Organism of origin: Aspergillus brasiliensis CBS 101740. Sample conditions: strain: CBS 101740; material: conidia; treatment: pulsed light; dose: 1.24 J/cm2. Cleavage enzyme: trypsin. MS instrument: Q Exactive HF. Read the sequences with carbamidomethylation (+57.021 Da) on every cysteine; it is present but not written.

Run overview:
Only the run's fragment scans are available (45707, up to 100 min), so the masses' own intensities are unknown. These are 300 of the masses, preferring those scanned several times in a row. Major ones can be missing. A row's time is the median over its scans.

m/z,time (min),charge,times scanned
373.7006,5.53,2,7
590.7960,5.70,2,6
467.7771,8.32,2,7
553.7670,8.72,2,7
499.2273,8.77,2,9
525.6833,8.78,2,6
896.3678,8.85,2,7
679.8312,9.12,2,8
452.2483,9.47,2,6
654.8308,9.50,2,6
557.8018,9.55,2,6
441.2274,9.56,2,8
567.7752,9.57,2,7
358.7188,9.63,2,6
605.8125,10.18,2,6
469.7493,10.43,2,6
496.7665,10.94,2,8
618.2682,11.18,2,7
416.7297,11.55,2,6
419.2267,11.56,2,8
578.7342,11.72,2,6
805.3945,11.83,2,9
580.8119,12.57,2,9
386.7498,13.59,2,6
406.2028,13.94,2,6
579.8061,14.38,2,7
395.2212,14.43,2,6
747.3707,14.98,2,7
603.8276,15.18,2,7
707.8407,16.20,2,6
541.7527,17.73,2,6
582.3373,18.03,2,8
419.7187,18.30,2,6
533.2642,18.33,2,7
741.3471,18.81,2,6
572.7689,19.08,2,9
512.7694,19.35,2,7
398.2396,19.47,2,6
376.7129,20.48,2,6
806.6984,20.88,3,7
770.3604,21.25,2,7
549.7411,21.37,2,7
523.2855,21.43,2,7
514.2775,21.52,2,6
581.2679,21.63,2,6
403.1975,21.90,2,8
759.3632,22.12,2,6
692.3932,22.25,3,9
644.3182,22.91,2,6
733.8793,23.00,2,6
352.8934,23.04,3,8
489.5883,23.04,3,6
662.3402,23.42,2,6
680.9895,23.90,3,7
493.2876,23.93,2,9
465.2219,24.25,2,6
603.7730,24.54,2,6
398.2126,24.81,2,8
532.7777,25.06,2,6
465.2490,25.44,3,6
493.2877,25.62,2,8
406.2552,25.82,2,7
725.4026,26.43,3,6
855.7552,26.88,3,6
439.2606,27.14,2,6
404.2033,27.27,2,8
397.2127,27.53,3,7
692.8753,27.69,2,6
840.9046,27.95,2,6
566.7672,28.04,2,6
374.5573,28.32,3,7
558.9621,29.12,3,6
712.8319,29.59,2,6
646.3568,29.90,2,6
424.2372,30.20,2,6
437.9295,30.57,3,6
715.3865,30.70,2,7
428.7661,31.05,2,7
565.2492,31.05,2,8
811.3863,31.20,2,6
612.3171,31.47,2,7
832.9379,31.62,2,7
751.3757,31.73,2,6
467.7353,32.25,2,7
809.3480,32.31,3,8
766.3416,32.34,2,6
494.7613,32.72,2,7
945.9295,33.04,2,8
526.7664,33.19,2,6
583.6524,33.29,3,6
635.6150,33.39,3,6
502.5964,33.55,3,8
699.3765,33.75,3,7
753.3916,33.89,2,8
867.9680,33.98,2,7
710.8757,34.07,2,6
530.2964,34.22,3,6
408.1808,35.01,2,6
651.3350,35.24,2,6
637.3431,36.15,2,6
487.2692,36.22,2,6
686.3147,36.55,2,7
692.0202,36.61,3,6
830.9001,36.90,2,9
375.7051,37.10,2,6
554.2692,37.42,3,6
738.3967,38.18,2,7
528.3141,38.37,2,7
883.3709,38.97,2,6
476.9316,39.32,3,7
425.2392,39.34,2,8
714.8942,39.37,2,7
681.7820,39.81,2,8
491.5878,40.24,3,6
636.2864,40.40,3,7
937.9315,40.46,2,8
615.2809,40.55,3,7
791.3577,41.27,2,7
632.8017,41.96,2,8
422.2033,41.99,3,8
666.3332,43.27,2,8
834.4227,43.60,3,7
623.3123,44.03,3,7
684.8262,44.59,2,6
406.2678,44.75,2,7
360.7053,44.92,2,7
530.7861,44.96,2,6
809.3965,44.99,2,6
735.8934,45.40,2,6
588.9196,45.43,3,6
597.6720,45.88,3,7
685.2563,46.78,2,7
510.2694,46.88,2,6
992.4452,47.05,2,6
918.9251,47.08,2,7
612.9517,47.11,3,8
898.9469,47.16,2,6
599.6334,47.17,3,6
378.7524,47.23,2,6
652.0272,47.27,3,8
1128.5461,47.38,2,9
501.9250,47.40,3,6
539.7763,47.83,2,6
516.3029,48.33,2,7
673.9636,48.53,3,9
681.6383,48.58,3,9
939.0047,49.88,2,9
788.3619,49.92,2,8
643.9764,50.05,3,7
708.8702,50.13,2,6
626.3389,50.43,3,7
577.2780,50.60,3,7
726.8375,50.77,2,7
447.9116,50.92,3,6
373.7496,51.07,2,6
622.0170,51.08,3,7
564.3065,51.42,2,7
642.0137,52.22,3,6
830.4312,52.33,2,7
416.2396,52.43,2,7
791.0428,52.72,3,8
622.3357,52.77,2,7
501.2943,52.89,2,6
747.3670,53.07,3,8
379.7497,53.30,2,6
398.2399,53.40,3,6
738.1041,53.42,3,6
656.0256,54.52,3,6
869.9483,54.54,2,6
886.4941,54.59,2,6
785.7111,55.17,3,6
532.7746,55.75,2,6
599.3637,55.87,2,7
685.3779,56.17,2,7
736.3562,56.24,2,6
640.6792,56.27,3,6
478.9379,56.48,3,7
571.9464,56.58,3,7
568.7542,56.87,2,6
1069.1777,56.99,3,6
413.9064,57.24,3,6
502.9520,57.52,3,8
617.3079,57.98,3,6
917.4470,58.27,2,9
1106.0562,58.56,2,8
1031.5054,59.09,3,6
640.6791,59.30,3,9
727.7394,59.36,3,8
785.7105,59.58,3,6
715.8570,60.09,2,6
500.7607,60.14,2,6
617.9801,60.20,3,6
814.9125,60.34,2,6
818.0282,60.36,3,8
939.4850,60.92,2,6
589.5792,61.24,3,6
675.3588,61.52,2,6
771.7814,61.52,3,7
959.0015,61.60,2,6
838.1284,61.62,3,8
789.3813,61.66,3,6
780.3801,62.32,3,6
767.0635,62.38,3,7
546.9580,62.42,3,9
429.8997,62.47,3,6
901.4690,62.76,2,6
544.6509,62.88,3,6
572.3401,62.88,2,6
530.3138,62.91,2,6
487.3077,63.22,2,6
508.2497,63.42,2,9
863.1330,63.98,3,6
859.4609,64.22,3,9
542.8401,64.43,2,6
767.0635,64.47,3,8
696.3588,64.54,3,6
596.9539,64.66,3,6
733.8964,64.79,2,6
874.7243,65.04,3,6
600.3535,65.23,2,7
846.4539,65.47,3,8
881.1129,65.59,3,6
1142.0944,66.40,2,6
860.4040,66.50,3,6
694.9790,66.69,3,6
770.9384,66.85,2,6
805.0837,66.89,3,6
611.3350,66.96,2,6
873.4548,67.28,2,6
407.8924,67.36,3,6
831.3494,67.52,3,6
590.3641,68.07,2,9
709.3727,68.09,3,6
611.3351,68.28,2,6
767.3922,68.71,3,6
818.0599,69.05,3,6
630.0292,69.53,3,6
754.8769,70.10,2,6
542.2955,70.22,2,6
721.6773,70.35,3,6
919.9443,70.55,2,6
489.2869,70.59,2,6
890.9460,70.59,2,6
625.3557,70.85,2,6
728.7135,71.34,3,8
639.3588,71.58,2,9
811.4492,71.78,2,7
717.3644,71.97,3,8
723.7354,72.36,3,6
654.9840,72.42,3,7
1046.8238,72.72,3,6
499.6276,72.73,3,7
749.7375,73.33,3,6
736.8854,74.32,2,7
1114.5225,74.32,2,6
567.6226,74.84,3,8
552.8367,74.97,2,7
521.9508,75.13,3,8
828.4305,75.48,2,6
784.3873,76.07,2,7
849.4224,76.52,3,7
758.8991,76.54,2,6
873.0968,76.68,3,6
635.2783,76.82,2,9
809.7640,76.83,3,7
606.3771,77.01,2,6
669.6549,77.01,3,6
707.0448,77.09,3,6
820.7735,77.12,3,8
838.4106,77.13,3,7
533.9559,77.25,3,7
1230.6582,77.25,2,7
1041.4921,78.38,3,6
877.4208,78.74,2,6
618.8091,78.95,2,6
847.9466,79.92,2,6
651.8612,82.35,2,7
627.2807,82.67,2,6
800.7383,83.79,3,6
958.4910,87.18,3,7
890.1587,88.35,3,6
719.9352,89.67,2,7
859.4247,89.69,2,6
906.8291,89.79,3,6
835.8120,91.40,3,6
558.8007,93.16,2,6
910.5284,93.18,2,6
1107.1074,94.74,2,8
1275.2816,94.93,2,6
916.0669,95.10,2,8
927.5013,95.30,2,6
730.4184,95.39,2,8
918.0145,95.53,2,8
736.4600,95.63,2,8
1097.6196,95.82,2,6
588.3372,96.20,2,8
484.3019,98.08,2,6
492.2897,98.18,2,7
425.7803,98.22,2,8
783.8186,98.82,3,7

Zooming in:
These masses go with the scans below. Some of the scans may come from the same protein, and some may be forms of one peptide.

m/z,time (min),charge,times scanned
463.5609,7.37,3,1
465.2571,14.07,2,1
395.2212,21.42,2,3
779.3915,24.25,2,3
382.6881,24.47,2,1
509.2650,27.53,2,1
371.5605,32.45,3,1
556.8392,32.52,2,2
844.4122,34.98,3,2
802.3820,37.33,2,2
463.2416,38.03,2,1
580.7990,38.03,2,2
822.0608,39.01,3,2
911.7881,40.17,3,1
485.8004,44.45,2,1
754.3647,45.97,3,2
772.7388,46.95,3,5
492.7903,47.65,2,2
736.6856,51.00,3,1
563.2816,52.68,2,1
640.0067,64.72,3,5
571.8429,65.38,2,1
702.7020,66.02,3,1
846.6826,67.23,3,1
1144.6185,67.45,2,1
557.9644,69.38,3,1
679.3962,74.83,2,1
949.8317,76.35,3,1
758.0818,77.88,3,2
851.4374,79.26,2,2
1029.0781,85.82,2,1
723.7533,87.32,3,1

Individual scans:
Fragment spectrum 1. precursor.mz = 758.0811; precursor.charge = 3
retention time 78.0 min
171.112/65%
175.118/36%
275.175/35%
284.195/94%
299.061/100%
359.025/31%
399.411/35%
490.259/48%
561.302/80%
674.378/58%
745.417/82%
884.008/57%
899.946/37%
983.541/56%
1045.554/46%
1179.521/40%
Call: VALITGGGSGIGLMATQALATNGAK
Est. probability: 0.90
Fragment annotation:
mz,ion
275.175,y3+
490.259,y5+
561.302,y6+
674.378,y7+
745.417,y8+
1045.554,y11+
171.112,b2+
284.195,b3+
983.541,b12+

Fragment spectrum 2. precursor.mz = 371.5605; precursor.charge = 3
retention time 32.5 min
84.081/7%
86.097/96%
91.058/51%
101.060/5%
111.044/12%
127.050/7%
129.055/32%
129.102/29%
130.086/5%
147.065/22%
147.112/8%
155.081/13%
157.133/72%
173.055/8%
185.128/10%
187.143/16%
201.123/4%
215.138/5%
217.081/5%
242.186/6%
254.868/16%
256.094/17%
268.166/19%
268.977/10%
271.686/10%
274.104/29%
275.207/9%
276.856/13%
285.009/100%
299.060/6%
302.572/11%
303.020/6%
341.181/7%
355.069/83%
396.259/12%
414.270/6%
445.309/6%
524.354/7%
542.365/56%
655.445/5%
Call: AIGDTLPGLKK
Est. probability: 0.99
Fragment annotation:
mz,ion
147.112,y1+
275.207,y2+
445.309,y4+
542.365,y5+
271.686,y5++
655.445,y6+
185.128,b2+
129.102,y1-H2O+
130.086,y1-NH3+
157.133,a2+
256.094,int. GDT-H2O
268.166,int. LPG
274.104,int. GDT
396.259,int. PGLK
84.081,K-NH3 immonium
86.097,L/I immonium

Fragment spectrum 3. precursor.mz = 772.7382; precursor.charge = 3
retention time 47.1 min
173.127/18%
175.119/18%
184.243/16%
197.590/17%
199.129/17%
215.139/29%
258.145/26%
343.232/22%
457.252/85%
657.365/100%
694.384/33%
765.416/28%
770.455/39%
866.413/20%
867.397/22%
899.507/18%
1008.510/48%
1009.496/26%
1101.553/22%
Call: VTGITIKGENTTSDEISIPNAR
Est. probability: 0.90
Fragment annotation:
mz,ion
175.119,y1+
457.252,y4+
657.365,y6+
770.455,y7+
1101.553,y10+
258.145,b3+
899.507,b9+
173.127,a2+
215.139,int. IT
343.232,int. TIK

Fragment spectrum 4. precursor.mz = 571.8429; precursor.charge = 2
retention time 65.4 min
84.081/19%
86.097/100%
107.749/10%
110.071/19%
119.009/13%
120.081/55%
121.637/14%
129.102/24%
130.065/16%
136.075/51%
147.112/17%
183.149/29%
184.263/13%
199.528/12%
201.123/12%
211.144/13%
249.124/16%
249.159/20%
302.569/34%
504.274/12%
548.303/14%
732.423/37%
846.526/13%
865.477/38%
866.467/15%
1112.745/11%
Call: LSPLALLSNSK
Est. probability: 0.90
Fragment annotation:
mz,ion
147.112,y1+
548.303,y5+
732.423,y7+
201.123,b2+
129.102,y1-H2O+
84.081,K-NH3 immonium
86.097,L/I immonium

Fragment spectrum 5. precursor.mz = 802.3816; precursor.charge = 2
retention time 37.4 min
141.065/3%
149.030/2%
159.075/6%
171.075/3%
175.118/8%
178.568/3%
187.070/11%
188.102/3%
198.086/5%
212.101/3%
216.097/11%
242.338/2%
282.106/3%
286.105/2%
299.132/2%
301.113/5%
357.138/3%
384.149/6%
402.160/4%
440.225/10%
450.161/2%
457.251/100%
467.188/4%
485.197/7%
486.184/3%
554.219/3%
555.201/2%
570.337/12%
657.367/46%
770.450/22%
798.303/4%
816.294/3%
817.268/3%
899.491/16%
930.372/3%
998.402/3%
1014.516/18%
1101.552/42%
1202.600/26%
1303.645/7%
Against scan 3, the neutral mass is about 712.44 Da lighter. Recurring here: that scan's y1+, y4+, y6+, y7+ and y10+.
Call: GENTTSDEISIPNAR
Est. probability: 0.99
Fragment annotation:
mz,ion
175.118,y1+
457.251,y4+
570.337,y5+
657.367,y6+
770.450,y7+
899.491,y8+
1014.516,y9+
1101.552,y10+
1202.600,y11+
1303.645,y12+
187.070,b2+
301.113,b3+
402.160,b4+
440.225,y4-NH3+
384.149,b4-H2O+
485.197,b5-H2O+
486.184,b5-NH3+
816.294,b8-H2O+
930.372,b9-NH3+
159.075,a2+
188.102,int. NT-CO
198.086,int. NT-H2O
212.101,int. PN
216.097,int. NT

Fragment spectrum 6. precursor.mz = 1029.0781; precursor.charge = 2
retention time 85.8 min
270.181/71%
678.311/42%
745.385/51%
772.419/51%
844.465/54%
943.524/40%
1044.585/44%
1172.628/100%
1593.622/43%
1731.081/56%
Call: AVVILEM[+15.9949]IQTVVNGISQAR
Est. probability: 0.90
Fragment annotation:
mz,ion
745.385,y7+
844.465,y8+
943.524,y9+
1044.585,y10+
1172.628,y11+
270.181,b3+
772.419,b7+

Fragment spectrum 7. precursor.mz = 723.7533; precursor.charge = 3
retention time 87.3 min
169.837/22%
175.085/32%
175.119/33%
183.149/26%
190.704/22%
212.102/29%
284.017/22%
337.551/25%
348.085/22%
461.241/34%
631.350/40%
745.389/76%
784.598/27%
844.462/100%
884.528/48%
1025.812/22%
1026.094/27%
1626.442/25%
Against scan 6, the neutral mass is about 112.10 Da heavier. The peaks in common include scan 6's y7+ and y8+. Shifted by that mass: that scan's b7+ to 884.528 (b8+ here).
Call: KAVVILEMIQTVVNGISQAR
Est. probability: 0.90
Fragment annotation:
mz,ion
175.119,y1+
461.241,y4+
631.350,y6+
745.389,y7+
844.462,y8+
884.528,b8+

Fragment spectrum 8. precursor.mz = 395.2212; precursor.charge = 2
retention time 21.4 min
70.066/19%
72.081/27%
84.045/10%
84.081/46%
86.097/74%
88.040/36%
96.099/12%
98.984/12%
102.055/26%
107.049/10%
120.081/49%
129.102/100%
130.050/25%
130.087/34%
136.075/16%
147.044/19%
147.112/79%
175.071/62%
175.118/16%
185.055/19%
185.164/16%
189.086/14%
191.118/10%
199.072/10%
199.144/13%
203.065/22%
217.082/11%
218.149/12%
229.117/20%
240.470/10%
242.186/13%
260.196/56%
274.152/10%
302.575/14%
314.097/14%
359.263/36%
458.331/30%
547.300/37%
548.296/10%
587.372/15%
Call: SDEVLVK
Est. probability: 0.60
Other candidates: SDVEVLK (prob. 0.05); another sequence or form (prob. 0.35)
Different peptides fit this precursor.
Fragment annotation, assuming the first:
mz,ion
147.112,y1+
359.263,y3+
458.331,y4+
587.372,y5+
203.065,b2+
129.102,y1-H2O+
130.087,y1-NH3+
185.055,b2-H2O+
314.097,b3-H2O+
175.071,a2+
72.081,V immonium
84.045,E-H2O immonium
84.081,K-NH3 immonium
86.097,L/I immonium
88.040,D immonium
102.055,E immonium

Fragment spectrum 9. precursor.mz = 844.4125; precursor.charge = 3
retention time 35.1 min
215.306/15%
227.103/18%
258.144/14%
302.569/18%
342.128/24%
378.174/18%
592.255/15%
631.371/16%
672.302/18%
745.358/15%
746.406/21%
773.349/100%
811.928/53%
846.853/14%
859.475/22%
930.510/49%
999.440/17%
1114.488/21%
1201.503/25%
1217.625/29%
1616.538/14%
Call: NRDNATTPEDSLDTAALDQKVEK
Est. probability: 0.90
Fragment annotation:
mz,ion
631.371,y5+
746.406,y6+
859.475,y7+
930.510,y8+
1217.625,y11+
672.302,b6+
773.349,b7+
999.440,b9+
1114.488,b10+
1201.503,b11+
258.144,y2-H2O+
378.174,b7-H2O++
592.255,b11-H2O++
745.358,a7+
227.103,int. PE
342.128,int. PED

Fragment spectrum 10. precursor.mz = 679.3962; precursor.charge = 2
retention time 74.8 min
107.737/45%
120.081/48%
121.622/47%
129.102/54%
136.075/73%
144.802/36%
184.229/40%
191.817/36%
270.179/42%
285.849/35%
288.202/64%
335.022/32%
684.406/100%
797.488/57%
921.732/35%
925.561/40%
Call: GVLYQLPLADIR
Est. probability: 0.90
Fragment annotation:
mz,ion
288.202,y2+
684.406,y6+
797.488,y7+
925.561,y8+
270.179,b3+
129.102,a2+
136.075,Y immonium

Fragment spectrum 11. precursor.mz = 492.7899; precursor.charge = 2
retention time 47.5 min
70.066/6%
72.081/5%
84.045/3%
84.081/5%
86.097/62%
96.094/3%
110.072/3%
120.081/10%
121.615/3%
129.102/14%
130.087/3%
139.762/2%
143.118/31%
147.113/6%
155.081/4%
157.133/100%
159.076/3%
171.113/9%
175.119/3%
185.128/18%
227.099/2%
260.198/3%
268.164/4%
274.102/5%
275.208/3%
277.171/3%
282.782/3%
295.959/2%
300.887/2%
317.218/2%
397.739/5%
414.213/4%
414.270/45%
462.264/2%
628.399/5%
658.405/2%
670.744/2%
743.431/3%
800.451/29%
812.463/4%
Compared with scan 2, the neutral mass is about 128.09 Da lighter. Recurring here: that scan's b2+ and y1+. Shifted by that mass: scan 2's y4+ to 317.218 (y3+ here), y5+ to 414.270 (y4+ here).
Call: AIGDTLPGLK
Est. probability: 0.99
Fragment annotation:
mz,ion
147.113,y1+
260.198,y2+
317.218,y3+
414.270,y4+
628.399,y6+
743.431,y7+
800.451,y8+
185.128,b2+
129.102,y1-H2O+
130.087,y1-NH3+
157.133,a2+
143.118,int. IG-CO
155.081,int. PG
171.113,int. IG
268.164,int. LPG
274.102,int. GDT
70.066,P immonium
84.081,K-NH3 immonium
86.097,L/I immonium

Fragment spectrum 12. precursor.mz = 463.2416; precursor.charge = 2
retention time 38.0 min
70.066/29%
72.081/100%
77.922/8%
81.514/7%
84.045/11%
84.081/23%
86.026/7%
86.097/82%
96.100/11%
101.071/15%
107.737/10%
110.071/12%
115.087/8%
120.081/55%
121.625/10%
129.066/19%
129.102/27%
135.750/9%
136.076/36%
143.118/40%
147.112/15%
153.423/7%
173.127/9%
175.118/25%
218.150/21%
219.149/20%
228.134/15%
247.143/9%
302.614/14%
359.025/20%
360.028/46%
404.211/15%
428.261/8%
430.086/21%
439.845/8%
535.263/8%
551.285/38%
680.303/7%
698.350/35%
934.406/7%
Call: GAVFFGEAK
Est. probability: 0.99
Fragment annotation:
mz,ion
147.112,y1+
218.150,y2+
404.211,y4+
551.285,y5+
698.350,y6+
129.066,b2+
228.134,b3+
129.102,y1-H2O+
101.071,a2+
72.081,V immonium
84.045,E-H2O immonium
84.081,K-NH3 immonium
120.081,F immonium

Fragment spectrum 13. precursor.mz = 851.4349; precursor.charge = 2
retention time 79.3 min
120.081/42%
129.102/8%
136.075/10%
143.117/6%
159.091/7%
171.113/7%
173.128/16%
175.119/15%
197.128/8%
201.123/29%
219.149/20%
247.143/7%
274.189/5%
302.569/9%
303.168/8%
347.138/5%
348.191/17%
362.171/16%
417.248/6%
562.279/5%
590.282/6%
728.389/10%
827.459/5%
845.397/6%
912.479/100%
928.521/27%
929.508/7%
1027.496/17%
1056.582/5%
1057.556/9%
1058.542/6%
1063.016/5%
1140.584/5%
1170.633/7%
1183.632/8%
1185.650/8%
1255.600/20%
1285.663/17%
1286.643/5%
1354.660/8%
Call: SIFVDLDPSPVDEIR
Est. probability: 0.99
Fragment annotation:
mz,ion
175.119,y1+
417.248,y3+
728.389,y6+
912.479,y8+
1027.496,y9+
1140.584,y10+
1255.600,y11+
1354.660,y12+
201.123,b2+
348.191,b3+
562.279,b5+
173.128,a2+
197.128,int. PV
219.149,int. FV-CO
247.143,int. FV
362.171,int. FVD
120.081,F immonium

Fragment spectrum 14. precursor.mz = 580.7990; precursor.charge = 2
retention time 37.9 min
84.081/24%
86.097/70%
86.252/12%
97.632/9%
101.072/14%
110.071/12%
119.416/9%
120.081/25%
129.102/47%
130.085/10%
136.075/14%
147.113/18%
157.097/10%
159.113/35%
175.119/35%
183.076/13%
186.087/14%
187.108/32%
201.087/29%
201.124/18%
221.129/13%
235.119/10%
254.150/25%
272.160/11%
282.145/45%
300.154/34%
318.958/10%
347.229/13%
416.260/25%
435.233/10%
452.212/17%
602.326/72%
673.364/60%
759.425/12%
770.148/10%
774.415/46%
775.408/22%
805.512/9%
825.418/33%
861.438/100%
Call: [+42.0106]-ASVSTAGEAVAR
Est. probability: 0.99
Fragment annotation:
mz,ion
175.119,y1+
416.260,y4+
602.326,y6+
673.364,y7+
774.415,y8+
861.438,y9+
201.087,b2+
300.154,b3+
183.076,b2-H2O+
282.145,b3-H2O+
272.160,a3+
159.113,int. SV-CO
187.108,int. SV

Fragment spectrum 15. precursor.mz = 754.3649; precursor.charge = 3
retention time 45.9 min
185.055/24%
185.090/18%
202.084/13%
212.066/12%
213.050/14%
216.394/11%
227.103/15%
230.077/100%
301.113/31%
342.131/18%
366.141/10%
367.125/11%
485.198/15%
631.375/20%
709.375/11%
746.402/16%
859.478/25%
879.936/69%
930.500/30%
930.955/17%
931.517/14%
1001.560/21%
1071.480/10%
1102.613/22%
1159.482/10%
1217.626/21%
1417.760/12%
Relative to scan 9, this peptide measures about 270.14 Da lighter. The peaks in common include scan 9's y5+, y6+, y7+ and y11+.
Call: DNATTPEDSLDTAALDQKVEK
Est. probability: 0.99
Fragment annotation:
mz,ion
631.375,y5+
746.402,y6+
859.478,y7+
1001.560,y9+
1102.613,y10+
1217.626,y11+
1417.760,y13+
709.375,y13++
879.936,y16++
230.077,b2+
301.113,b3+
1159.482,b11+
212.066,b2-H2O+
213.050,b2-NH3+
485.198,b5-H2O+
202.084,a2+
227.103,int. PE
342.131,int. PED

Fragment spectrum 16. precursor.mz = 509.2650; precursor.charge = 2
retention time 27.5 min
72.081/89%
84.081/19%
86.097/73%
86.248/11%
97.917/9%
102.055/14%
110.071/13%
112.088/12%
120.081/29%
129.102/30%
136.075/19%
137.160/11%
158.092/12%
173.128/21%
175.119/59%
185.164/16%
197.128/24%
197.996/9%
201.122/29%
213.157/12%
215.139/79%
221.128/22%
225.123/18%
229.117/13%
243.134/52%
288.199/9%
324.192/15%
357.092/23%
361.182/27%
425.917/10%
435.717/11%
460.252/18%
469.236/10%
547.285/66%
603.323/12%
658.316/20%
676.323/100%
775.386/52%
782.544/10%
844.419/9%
Call: ELVESVADR
Est. probability: 0.99
Fragment annotation:
mz,ion
175.119,y1+
361.182,y3+
460.252,y4+
547.285,y5+
676.323,y6+
775.386,y7+
243.134,b2+
158.092,y1-NH3+
658.316,y6-H2O+
225.123,b2-H2O+
324.192,b3-H2O+
102.055,a1+
215.139,a2+
185.164,int. LV-CO
201.122,int. VE-CO
213.157,int. LV
229.117,int. VE
72.081,V immonium
86.097,L/I immonium
112.088,R-NH3 immonium

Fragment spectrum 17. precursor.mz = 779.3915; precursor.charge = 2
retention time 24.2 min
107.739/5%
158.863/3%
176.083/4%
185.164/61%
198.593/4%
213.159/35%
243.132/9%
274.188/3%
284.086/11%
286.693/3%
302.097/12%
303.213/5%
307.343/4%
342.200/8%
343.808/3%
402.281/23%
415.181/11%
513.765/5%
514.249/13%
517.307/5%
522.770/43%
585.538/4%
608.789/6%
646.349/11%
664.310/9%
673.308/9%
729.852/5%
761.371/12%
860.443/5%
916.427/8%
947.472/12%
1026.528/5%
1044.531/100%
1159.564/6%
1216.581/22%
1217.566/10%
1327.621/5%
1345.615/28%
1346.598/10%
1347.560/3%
Call: VLEGDPSVDEDVRK
Est. probability: 0.99
Fragment annotation:
mz,ion
303.213,y2+
402.281,y3+
517.307,y4+
646.349,y5+
761.371,y6+
860.443,y7+
947.472,y8+
1044.531,y9+
522.770,y9++
1159.564,y10+
1216.581,y11+
608.789,y11++
1345.615,y12+
673.308,y12++
729.852,y13++
213.159,b2+
342.200,b3+
514.249,b5+
1026.528,y9-H2O+
513.765,y9-H2O++
1327.621,y12-H2O+
664.310,y12-H2O++
185.164,a2+
243.132,int. LE
284.086,int. EGD-H2O
302.097,int. EGD
415.181,int. LEGD

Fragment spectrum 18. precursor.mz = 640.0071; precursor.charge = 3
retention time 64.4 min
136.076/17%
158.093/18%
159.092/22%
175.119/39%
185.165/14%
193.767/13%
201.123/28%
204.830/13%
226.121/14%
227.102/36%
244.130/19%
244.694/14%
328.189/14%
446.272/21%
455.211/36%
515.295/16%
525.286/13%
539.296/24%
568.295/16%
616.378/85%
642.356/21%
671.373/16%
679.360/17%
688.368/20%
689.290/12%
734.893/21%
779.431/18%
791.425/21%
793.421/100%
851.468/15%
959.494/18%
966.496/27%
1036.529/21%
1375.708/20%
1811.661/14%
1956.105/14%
Call: none found

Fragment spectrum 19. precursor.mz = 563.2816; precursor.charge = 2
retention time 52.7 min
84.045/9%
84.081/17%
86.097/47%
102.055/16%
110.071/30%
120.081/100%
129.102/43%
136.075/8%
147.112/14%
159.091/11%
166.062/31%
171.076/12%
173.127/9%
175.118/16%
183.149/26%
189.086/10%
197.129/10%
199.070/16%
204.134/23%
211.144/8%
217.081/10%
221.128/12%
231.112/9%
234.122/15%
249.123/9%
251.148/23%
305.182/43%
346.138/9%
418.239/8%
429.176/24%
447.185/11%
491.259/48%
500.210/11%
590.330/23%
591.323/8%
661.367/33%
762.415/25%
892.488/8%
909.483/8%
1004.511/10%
Call: ESFTAVWTGK
Est. probability: 0.99
Fragment annotation:
mz,ion
147.112,y1+
204.134,y2+
305.182,y3+
491.259,y4+
590.330,y5+
661.367,y6+
762.415,y7+
909.483,y8+
217.081,b2+
129.102,y1-H2O+
199.070,b2-H2O+
346.138,b3-H2O+
447.185,b4-H2O+
102.055,a1+
189.086,a2+
221.128,int. FT-CO
231.112,int. FT-H2O
249.123,int. FT
84.045,E-H2O immonium
84.081,K-NH3 immonium
120.081,F immonium
159.091,W immonium

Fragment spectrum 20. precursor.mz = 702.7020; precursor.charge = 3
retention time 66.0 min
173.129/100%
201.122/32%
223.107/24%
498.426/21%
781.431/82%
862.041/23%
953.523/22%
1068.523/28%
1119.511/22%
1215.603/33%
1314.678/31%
Call: SLSYEVIVFDTAPTGHTLR
Est. probability: 0.90
Fragment annotation:
mz,ion
781.431,y7+
953.523,y9+
1068.523,y10+
1215.603,y11+
1314.678,y12+
201.122,b2+
173.129,a2+

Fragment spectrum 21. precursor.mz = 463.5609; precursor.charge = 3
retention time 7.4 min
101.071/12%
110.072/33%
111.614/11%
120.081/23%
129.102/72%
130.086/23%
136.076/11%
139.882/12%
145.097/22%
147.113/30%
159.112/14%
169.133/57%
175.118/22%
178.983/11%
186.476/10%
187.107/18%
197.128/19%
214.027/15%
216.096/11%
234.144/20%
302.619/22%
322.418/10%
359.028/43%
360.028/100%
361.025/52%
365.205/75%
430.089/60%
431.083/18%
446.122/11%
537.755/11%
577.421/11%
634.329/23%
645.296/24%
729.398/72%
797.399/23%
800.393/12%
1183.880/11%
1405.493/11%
Call: VSQHHFAYNASK
Est. probability: 0.99
Fragment annotation:
mz,ion
147.113,y1+
234.144,y2+
800.393,y7+
537.755,y9++
645.296,y11++
187.107,b2+
129.102,y1-H2O+
130.086,y1-NH3+
159.112,a2+
101.071,Q immonium
110.072,H immonium
120.081,F immonium
136.076,Y immonium

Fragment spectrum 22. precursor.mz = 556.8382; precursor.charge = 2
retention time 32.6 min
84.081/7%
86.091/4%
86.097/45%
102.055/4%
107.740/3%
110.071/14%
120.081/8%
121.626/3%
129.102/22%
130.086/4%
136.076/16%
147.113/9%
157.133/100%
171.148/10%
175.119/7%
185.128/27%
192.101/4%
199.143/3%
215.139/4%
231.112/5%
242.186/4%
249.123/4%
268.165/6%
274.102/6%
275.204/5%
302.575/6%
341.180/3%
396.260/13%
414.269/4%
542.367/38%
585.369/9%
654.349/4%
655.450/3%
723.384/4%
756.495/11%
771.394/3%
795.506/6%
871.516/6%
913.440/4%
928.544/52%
Same neutral mass as scan 2, at another charge and at about the same time. The peaks in common include scan 2's b2+, y1+, y2+, y5+ and y6+.
Call: AIGDTLPGLKK
Est. probability: 0.99
Fragment annotation:
mz,ion
147.113,y1+
275.204,y2+
542.367,y5+
655.450,y6+
756.495,y7+
871.516,y8+
928.544,y9+
185.128,b2+
129.102,y1-H2O+
130.086,y1-NH3+
157.133,a2+
215.139,int. TL
242.186,int. LK
268.165,int. LPG
274.102,int. GDT
396.260,int. PGLK
84.081,K-NH3 immonium
86.097,L/I immonium

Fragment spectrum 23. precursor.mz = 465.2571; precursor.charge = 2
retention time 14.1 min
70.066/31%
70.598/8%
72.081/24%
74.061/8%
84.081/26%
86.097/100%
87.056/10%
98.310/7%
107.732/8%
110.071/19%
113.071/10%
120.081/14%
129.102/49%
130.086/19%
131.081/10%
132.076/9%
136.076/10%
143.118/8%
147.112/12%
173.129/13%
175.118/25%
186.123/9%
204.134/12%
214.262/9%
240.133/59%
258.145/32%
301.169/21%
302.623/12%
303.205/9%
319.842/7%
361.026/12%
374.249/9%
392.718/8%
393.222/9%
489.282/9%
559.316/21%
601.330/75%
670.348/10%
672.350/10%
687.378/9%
Call: GSLAPGGSVGK
Est. probability: 0.90
Fragment annotation:
mz,ion
147.112,y1+
204.134,y2+
303.205,y3+
601.330,y7+
301.169,y7++
258.145,b3+
129.102,y1-H2O+
130.086,y1-NH3+
186.123,y2-H2O+
240.133,b3-H2O+
70.066,P immonium
72.081,V immonium
84.081,K-NH3 immonium
86.097,L/I immonium

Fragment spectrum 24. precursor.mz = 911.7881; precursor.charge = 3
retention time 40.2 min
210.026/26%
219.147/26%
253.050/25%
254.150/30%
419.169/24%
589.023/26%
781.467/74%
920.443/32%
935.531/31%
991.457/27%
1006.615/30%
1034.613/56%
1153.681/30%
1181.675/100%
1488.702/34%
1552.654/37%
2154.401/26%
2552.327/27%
Call: IRVNNIAPGVFPSEM[+15.9949]TAGESDEKQK
Est. probability: 0.90
Fragment annotation:
mz,ion
920.443,y8+
991.457,y9+
1552.654,y14+
781.467,b7+
935.531,b9+
1034.613,b10+
1181.675,b11+
1006.615,a10+
1153.681,a11+
254.150,int. PGV

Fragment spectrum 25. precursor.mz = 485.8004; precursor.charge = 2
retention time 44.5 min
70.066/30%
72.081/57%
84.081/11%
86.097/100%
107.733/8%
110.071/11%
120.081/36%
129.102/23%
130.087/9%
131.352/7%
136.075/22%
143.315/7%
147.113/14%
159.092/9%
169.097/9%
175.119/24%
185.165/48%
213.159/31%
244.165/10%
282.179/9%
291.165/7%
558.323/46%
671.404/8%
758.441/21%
Call: VLSLPAVGSK
Est. probability: 0.99
Fragment annotation:
mz,ion
147.113,y1+
291.165,y3+
558.323,y6+
671.404,y7+
758.441,y8+
213.159,b2+
129.102,y1-H2O+
130.087,y1-NH3+
282.179,b3-H2O+
185.165,a2+
169.097,int. PA
70.066,P immonium
72.081,V immonium
84.081,K-NH3 immonium
86.097,L/I immonium

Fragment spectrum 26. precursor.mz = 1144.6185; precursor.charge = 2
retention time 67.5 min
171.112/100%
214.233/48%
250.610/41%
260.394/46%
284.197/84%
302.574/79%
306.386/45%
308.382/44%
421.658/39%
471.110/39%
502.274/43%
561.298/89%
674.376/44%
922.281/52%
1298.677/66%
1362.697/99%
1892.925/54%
Compared with scan 1, the neutral mass is about 16.00 Da heavier. Recurring here: that scan's b2+, b3+, y6+ and y7+.
Call: VALITGGGSGIGLM[+15.9949]ATQALATNGAK
Est. probability: 0.60
Other candidates: another sequence or form (prob. 0.40)
Fragment annotation:
mz,ion
561.298,y6+
674.376,y7+
1362.697,y14+
171.112,b2+
284.197,b3+

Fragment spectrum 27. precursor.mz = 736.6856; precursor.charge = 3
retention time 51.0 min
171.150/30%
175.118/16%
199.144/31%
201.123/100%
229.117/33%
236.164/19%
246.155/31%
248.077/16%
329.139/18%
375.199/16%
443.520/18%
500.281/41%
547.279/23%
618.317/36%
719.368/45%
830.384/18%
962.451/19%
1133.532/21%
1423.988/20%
Call: DIEEFEKANGLDQTATAEAR
Est. probability: 0.90
Fragment annotation:
mz,ion
175.118,y1+
246.155,y2+
375.199,y3+
547.279,y5+
618.317,y6+
719.368,y7+
229.117,b2+
962.451,b8+
201.123,a2+

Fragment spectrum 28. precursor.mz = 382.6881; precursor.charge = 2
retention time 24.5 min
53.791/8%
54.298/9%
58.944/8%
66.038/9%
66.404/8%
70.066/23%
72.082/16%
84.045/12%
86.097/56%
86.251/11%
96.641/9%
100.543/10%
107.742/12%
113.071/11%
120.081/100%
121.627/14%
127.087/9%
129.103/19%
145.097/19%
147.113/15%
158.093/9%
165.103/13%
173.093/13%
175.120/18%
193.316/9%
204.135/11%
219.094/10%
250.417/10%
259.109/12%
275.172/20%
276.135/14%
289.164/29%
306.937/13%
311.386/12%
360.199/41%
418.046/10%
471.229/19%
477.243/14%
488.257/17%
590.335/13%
Call: no reliable match

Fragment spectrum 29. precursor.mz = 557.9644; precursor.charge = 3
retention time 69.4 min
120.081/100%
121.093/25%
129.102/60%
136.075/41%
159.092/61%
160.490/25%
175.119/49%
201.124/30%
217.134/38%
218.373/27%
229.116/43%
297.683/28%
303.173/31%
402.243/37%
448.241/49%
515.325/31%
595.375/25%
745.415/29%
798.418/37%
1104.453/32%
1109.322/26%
Call: VLDLEVEETELVQR
Est. probability: 0.90
Fragment annotation:
mz,ion
175.119,y1+
303.173,y2+
402.243,y3+
515.325,y4+
745.415,y6+
798.418,b7+

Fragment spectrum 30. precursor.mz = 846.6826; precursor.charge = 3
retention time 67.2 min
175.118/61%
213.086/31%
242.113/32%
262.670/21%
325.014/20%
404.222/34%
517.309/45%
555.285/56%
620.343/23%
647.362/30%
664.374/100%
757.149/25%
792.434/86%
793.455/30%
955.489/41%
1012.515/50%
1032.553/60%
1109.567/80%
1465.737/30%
Call: none found

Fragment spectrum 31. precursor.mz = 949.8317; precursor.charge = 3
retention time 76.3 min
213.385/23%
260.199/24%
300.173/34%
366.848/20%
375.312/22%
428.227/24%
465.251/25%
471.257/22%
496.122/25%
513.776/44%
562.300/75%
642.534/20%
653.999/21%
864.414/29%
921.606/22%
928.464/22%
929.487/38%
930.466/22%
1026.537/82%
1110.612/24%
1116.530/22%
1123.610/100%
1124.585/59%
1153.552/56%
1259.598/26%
Call: LWQALGVDKVEGLADEPPPLTNEDIK
Est. probability: 0.90
Fragment annotation:
mz,ion
260.199,y2+
929.487,y8+
465.251,y8++
1026.537,y9+
513.776,y9++
1123.610,y10+
562.300,y10++
300.173,b2+
428.227,b3+
1110.612,b10+

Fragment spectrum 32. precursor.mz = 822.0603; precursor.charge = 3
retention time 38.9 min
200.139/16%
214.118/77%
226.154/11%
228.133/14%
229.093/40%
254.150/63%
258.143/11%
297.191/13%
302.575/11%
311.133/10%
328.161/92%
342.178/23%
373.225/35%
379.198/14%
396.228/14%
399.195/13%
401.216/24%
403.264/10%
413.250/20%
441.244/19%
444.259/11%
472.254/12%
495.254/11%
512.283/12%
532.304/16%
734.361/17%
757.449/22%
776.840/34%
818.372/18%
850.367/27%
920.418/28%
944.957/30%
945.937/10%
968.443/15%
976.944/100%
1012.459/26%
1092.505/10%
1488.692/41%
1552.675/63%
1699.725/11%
Call: VNNIAPGVFPSEM[+15.9949]TAGESDEKQK
Est. probability: 0.99
Fragment annotation:
mz,ion
403.264,y3+
532.304,y4+
734.361,y6+
920.418,y8+
1092.505,y10+
1552.675,y14+
776.840,y14++
1699.725,y15+
850.367,y15++
976.944,y18++
1012.459,y19++
214.118,b2+
328.161,b3+
441.244,b4+
512.283,b5+
258.143,y2-NH3+
818.372,y15-CH4SO++
968.443,y18-NH3++
311.133,b3-NH3+
495.254,b5-NH3+
413.250,a4+
200.139,int. NI-CO
228.133,int. NI
229.093,int. NN
254.150,int. PGV
342.178,int. NNI
401.216,int. PGVF

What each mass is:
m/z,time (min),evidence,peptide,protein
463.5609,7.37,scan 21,VSQHHFAYNASK,Uncharacterized protein (A0A1L9U4Y3)
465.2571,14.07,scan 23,GSLAPGGSVGK,dihydroxy-acid dehydratase (A0A1L9UZG6)
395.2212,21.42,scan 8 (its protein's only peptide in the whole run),SDEVLVK (uncertain),"Enoyl reductase (ER) domain-containing protein (A0A1L9UNI8), if the peptide is right (rests on one peptide)"
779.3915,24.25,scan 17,VLEGDPSVDEDVRK,Uncharacterized protein (A0A1L9UUE7)
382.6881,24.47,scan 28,unknown,-
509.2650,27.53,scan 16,ELVESVADR,Tubulin alpha chain (A0A1L9UBJ2)
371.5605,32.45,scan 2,AIGDTLPGLKK,Uncharacterized protein (A0A1L9UUE7)
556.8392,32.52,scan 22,AIGDTLPGLKK,Uncharacterized protein (A0A1L9UUE7)
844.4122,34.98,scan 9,NRDNATTPEDSLDTAALDQKVEK,Uncharacterized protein (A0A1L9UUE7)
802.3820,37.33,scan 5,GENTTSDEISIPNAR,Uncharacterized protein (A0A1L9UUE7)
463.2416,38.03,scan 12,GAVFFGEAK,Uncharacterized protein (A0A1L9UUE7)
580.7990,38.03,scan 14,[+42.0106]-ASVSTAGEAVAR,Sulfite reductase [NADPH] subunit beta (A0A1L9U588)
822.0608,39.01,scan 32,VNNIAPGVFPSEM[+15.9949]TAGESDEKQK,Uncharacterized protein (A0A1L9U4Y3)
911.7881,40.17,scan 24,IRVNNIAPGVFPSEM[+15.9949]TAGESDEKQK,Uncharacterized protein (A0A1L9U4Y3)
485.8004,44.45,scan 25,VLSLPAVGSK,Phosphoribosylformylglycinamidine synthase (A0A1L9UVU0)
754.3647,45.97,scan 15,DNATTPEDSLDTAALDQKVEK,Uncharacterized protein (A0A1L9UUE7)
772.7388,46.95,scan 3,VTGITIKGENTTSDEISIPNAR,Uncharacterized protein (A0A1L9UUE7)
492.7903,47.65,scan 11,AIGDTLPGLK,Uncharacterized protein (A0A1L9UUE7)
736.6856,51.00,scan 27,DIEEFEKANGLDQTATAEAR,Uncharacterized protein (A0A1L9UUE7)
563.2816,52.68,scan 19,ESFTAVWTGK,Uncharacterized protein (A0A1L9UUE7)
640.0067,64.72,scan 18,unknown,-
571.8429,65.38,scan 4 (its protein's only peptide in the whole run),LSPLALLSNSK,Anaphase-promoting complex subunit 4 WD40 domain-containing protein (A0A1L9UHU2) (rests on one peptide)
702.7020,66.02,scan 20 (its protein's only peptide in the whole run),SLSYEVIVFDTAPTGHTLR,ArsA/GET3 Anion-transporting ATPase-like domain-containing protein (A0A1L9UWV0) (rests on one peptide)
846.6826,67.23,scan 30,unknown,-
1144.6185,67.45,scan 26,VALITGGGSGIGLM[+15.9949]ATQALATNGAK (uncertain),"Uncharacterized protein (A0A1L9U4Y3), if the peptide is right"
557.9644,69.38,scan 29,VLDLEVEETELVQR,dihydroxy-acid dehydratase (A0A1L9UZG6)
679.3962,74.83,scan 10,GVLYQLPLADIR,Dipeptidyl-peptidase V (A0A1L9UIV7)
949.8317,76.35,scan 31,LWQALGVDKVEGLADEPPPLTNEDIK,Sulfite reductase [NADPH] subunit beta (A0A1L9U588)
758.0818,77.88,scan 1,VALITGGGSGIGLMATQALATNGAK,Uncharacterized protein (A0A1L9U4Y3)
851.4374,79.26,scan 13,SIFVDLDPSPVDEIR,Tubulin alpha chain (A0A1L9UBJ2)
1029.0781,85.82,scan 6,AVVILEM[+15.9949]IQTVVNGISQAR,Uncharacterized protein (A0A1L9UUE7)
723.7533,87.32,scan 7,KAVVILEMIQTVVNGISQAR,Uncharacterized protein (A0A1L9UUE7)

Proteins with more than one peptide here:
- Scans 1, 21, 24 and 32: 4 peptides of Uncharacterized protein (ASPBRDRAFT_137436, A0A1L9U4Y3). These scans cover residues 21-45, 184-195 and 216-240 of its 294 residues. Scan 26 may belong here too.
- Scans 2, 3, 5, 6, 7, 9, 11, 12, 15, 17, 19, 22 and 27: 12 peptides of Uncharacterized protein (ASPBRDRAFT_193969, A0A1L9UUE7). These scans cover residues 1191-1204, 1209-1228, 1236-1244, 1277-1287, 1323-1342, 1350-1372, 1585-1606 and 1690-1699 of its 1728 residues.
- Scans 13 and 16: 2 peptides of Tubulin alpha chain (ASPBRDRAFT_57527, A0A1L9UBJ2). These scans cover residues 67-81 and 115-123 of its 456 residues.
- Scans 14 and 31: 2 peptides of Sulfite reductase [NADPH] subunit beta (ASPBRDRAFT_78793, A0A1L9U588). These scans cover residues 2-13 and 930-955 of its 1527 residues.
- Scans 23 and 29: 2 peptides of dihydroxy-acid dehydratase (ASPBRDRAFT_140576, A0A1L9UZG6). These scans cover residues 430-440 and 558-571 of its 615 residues.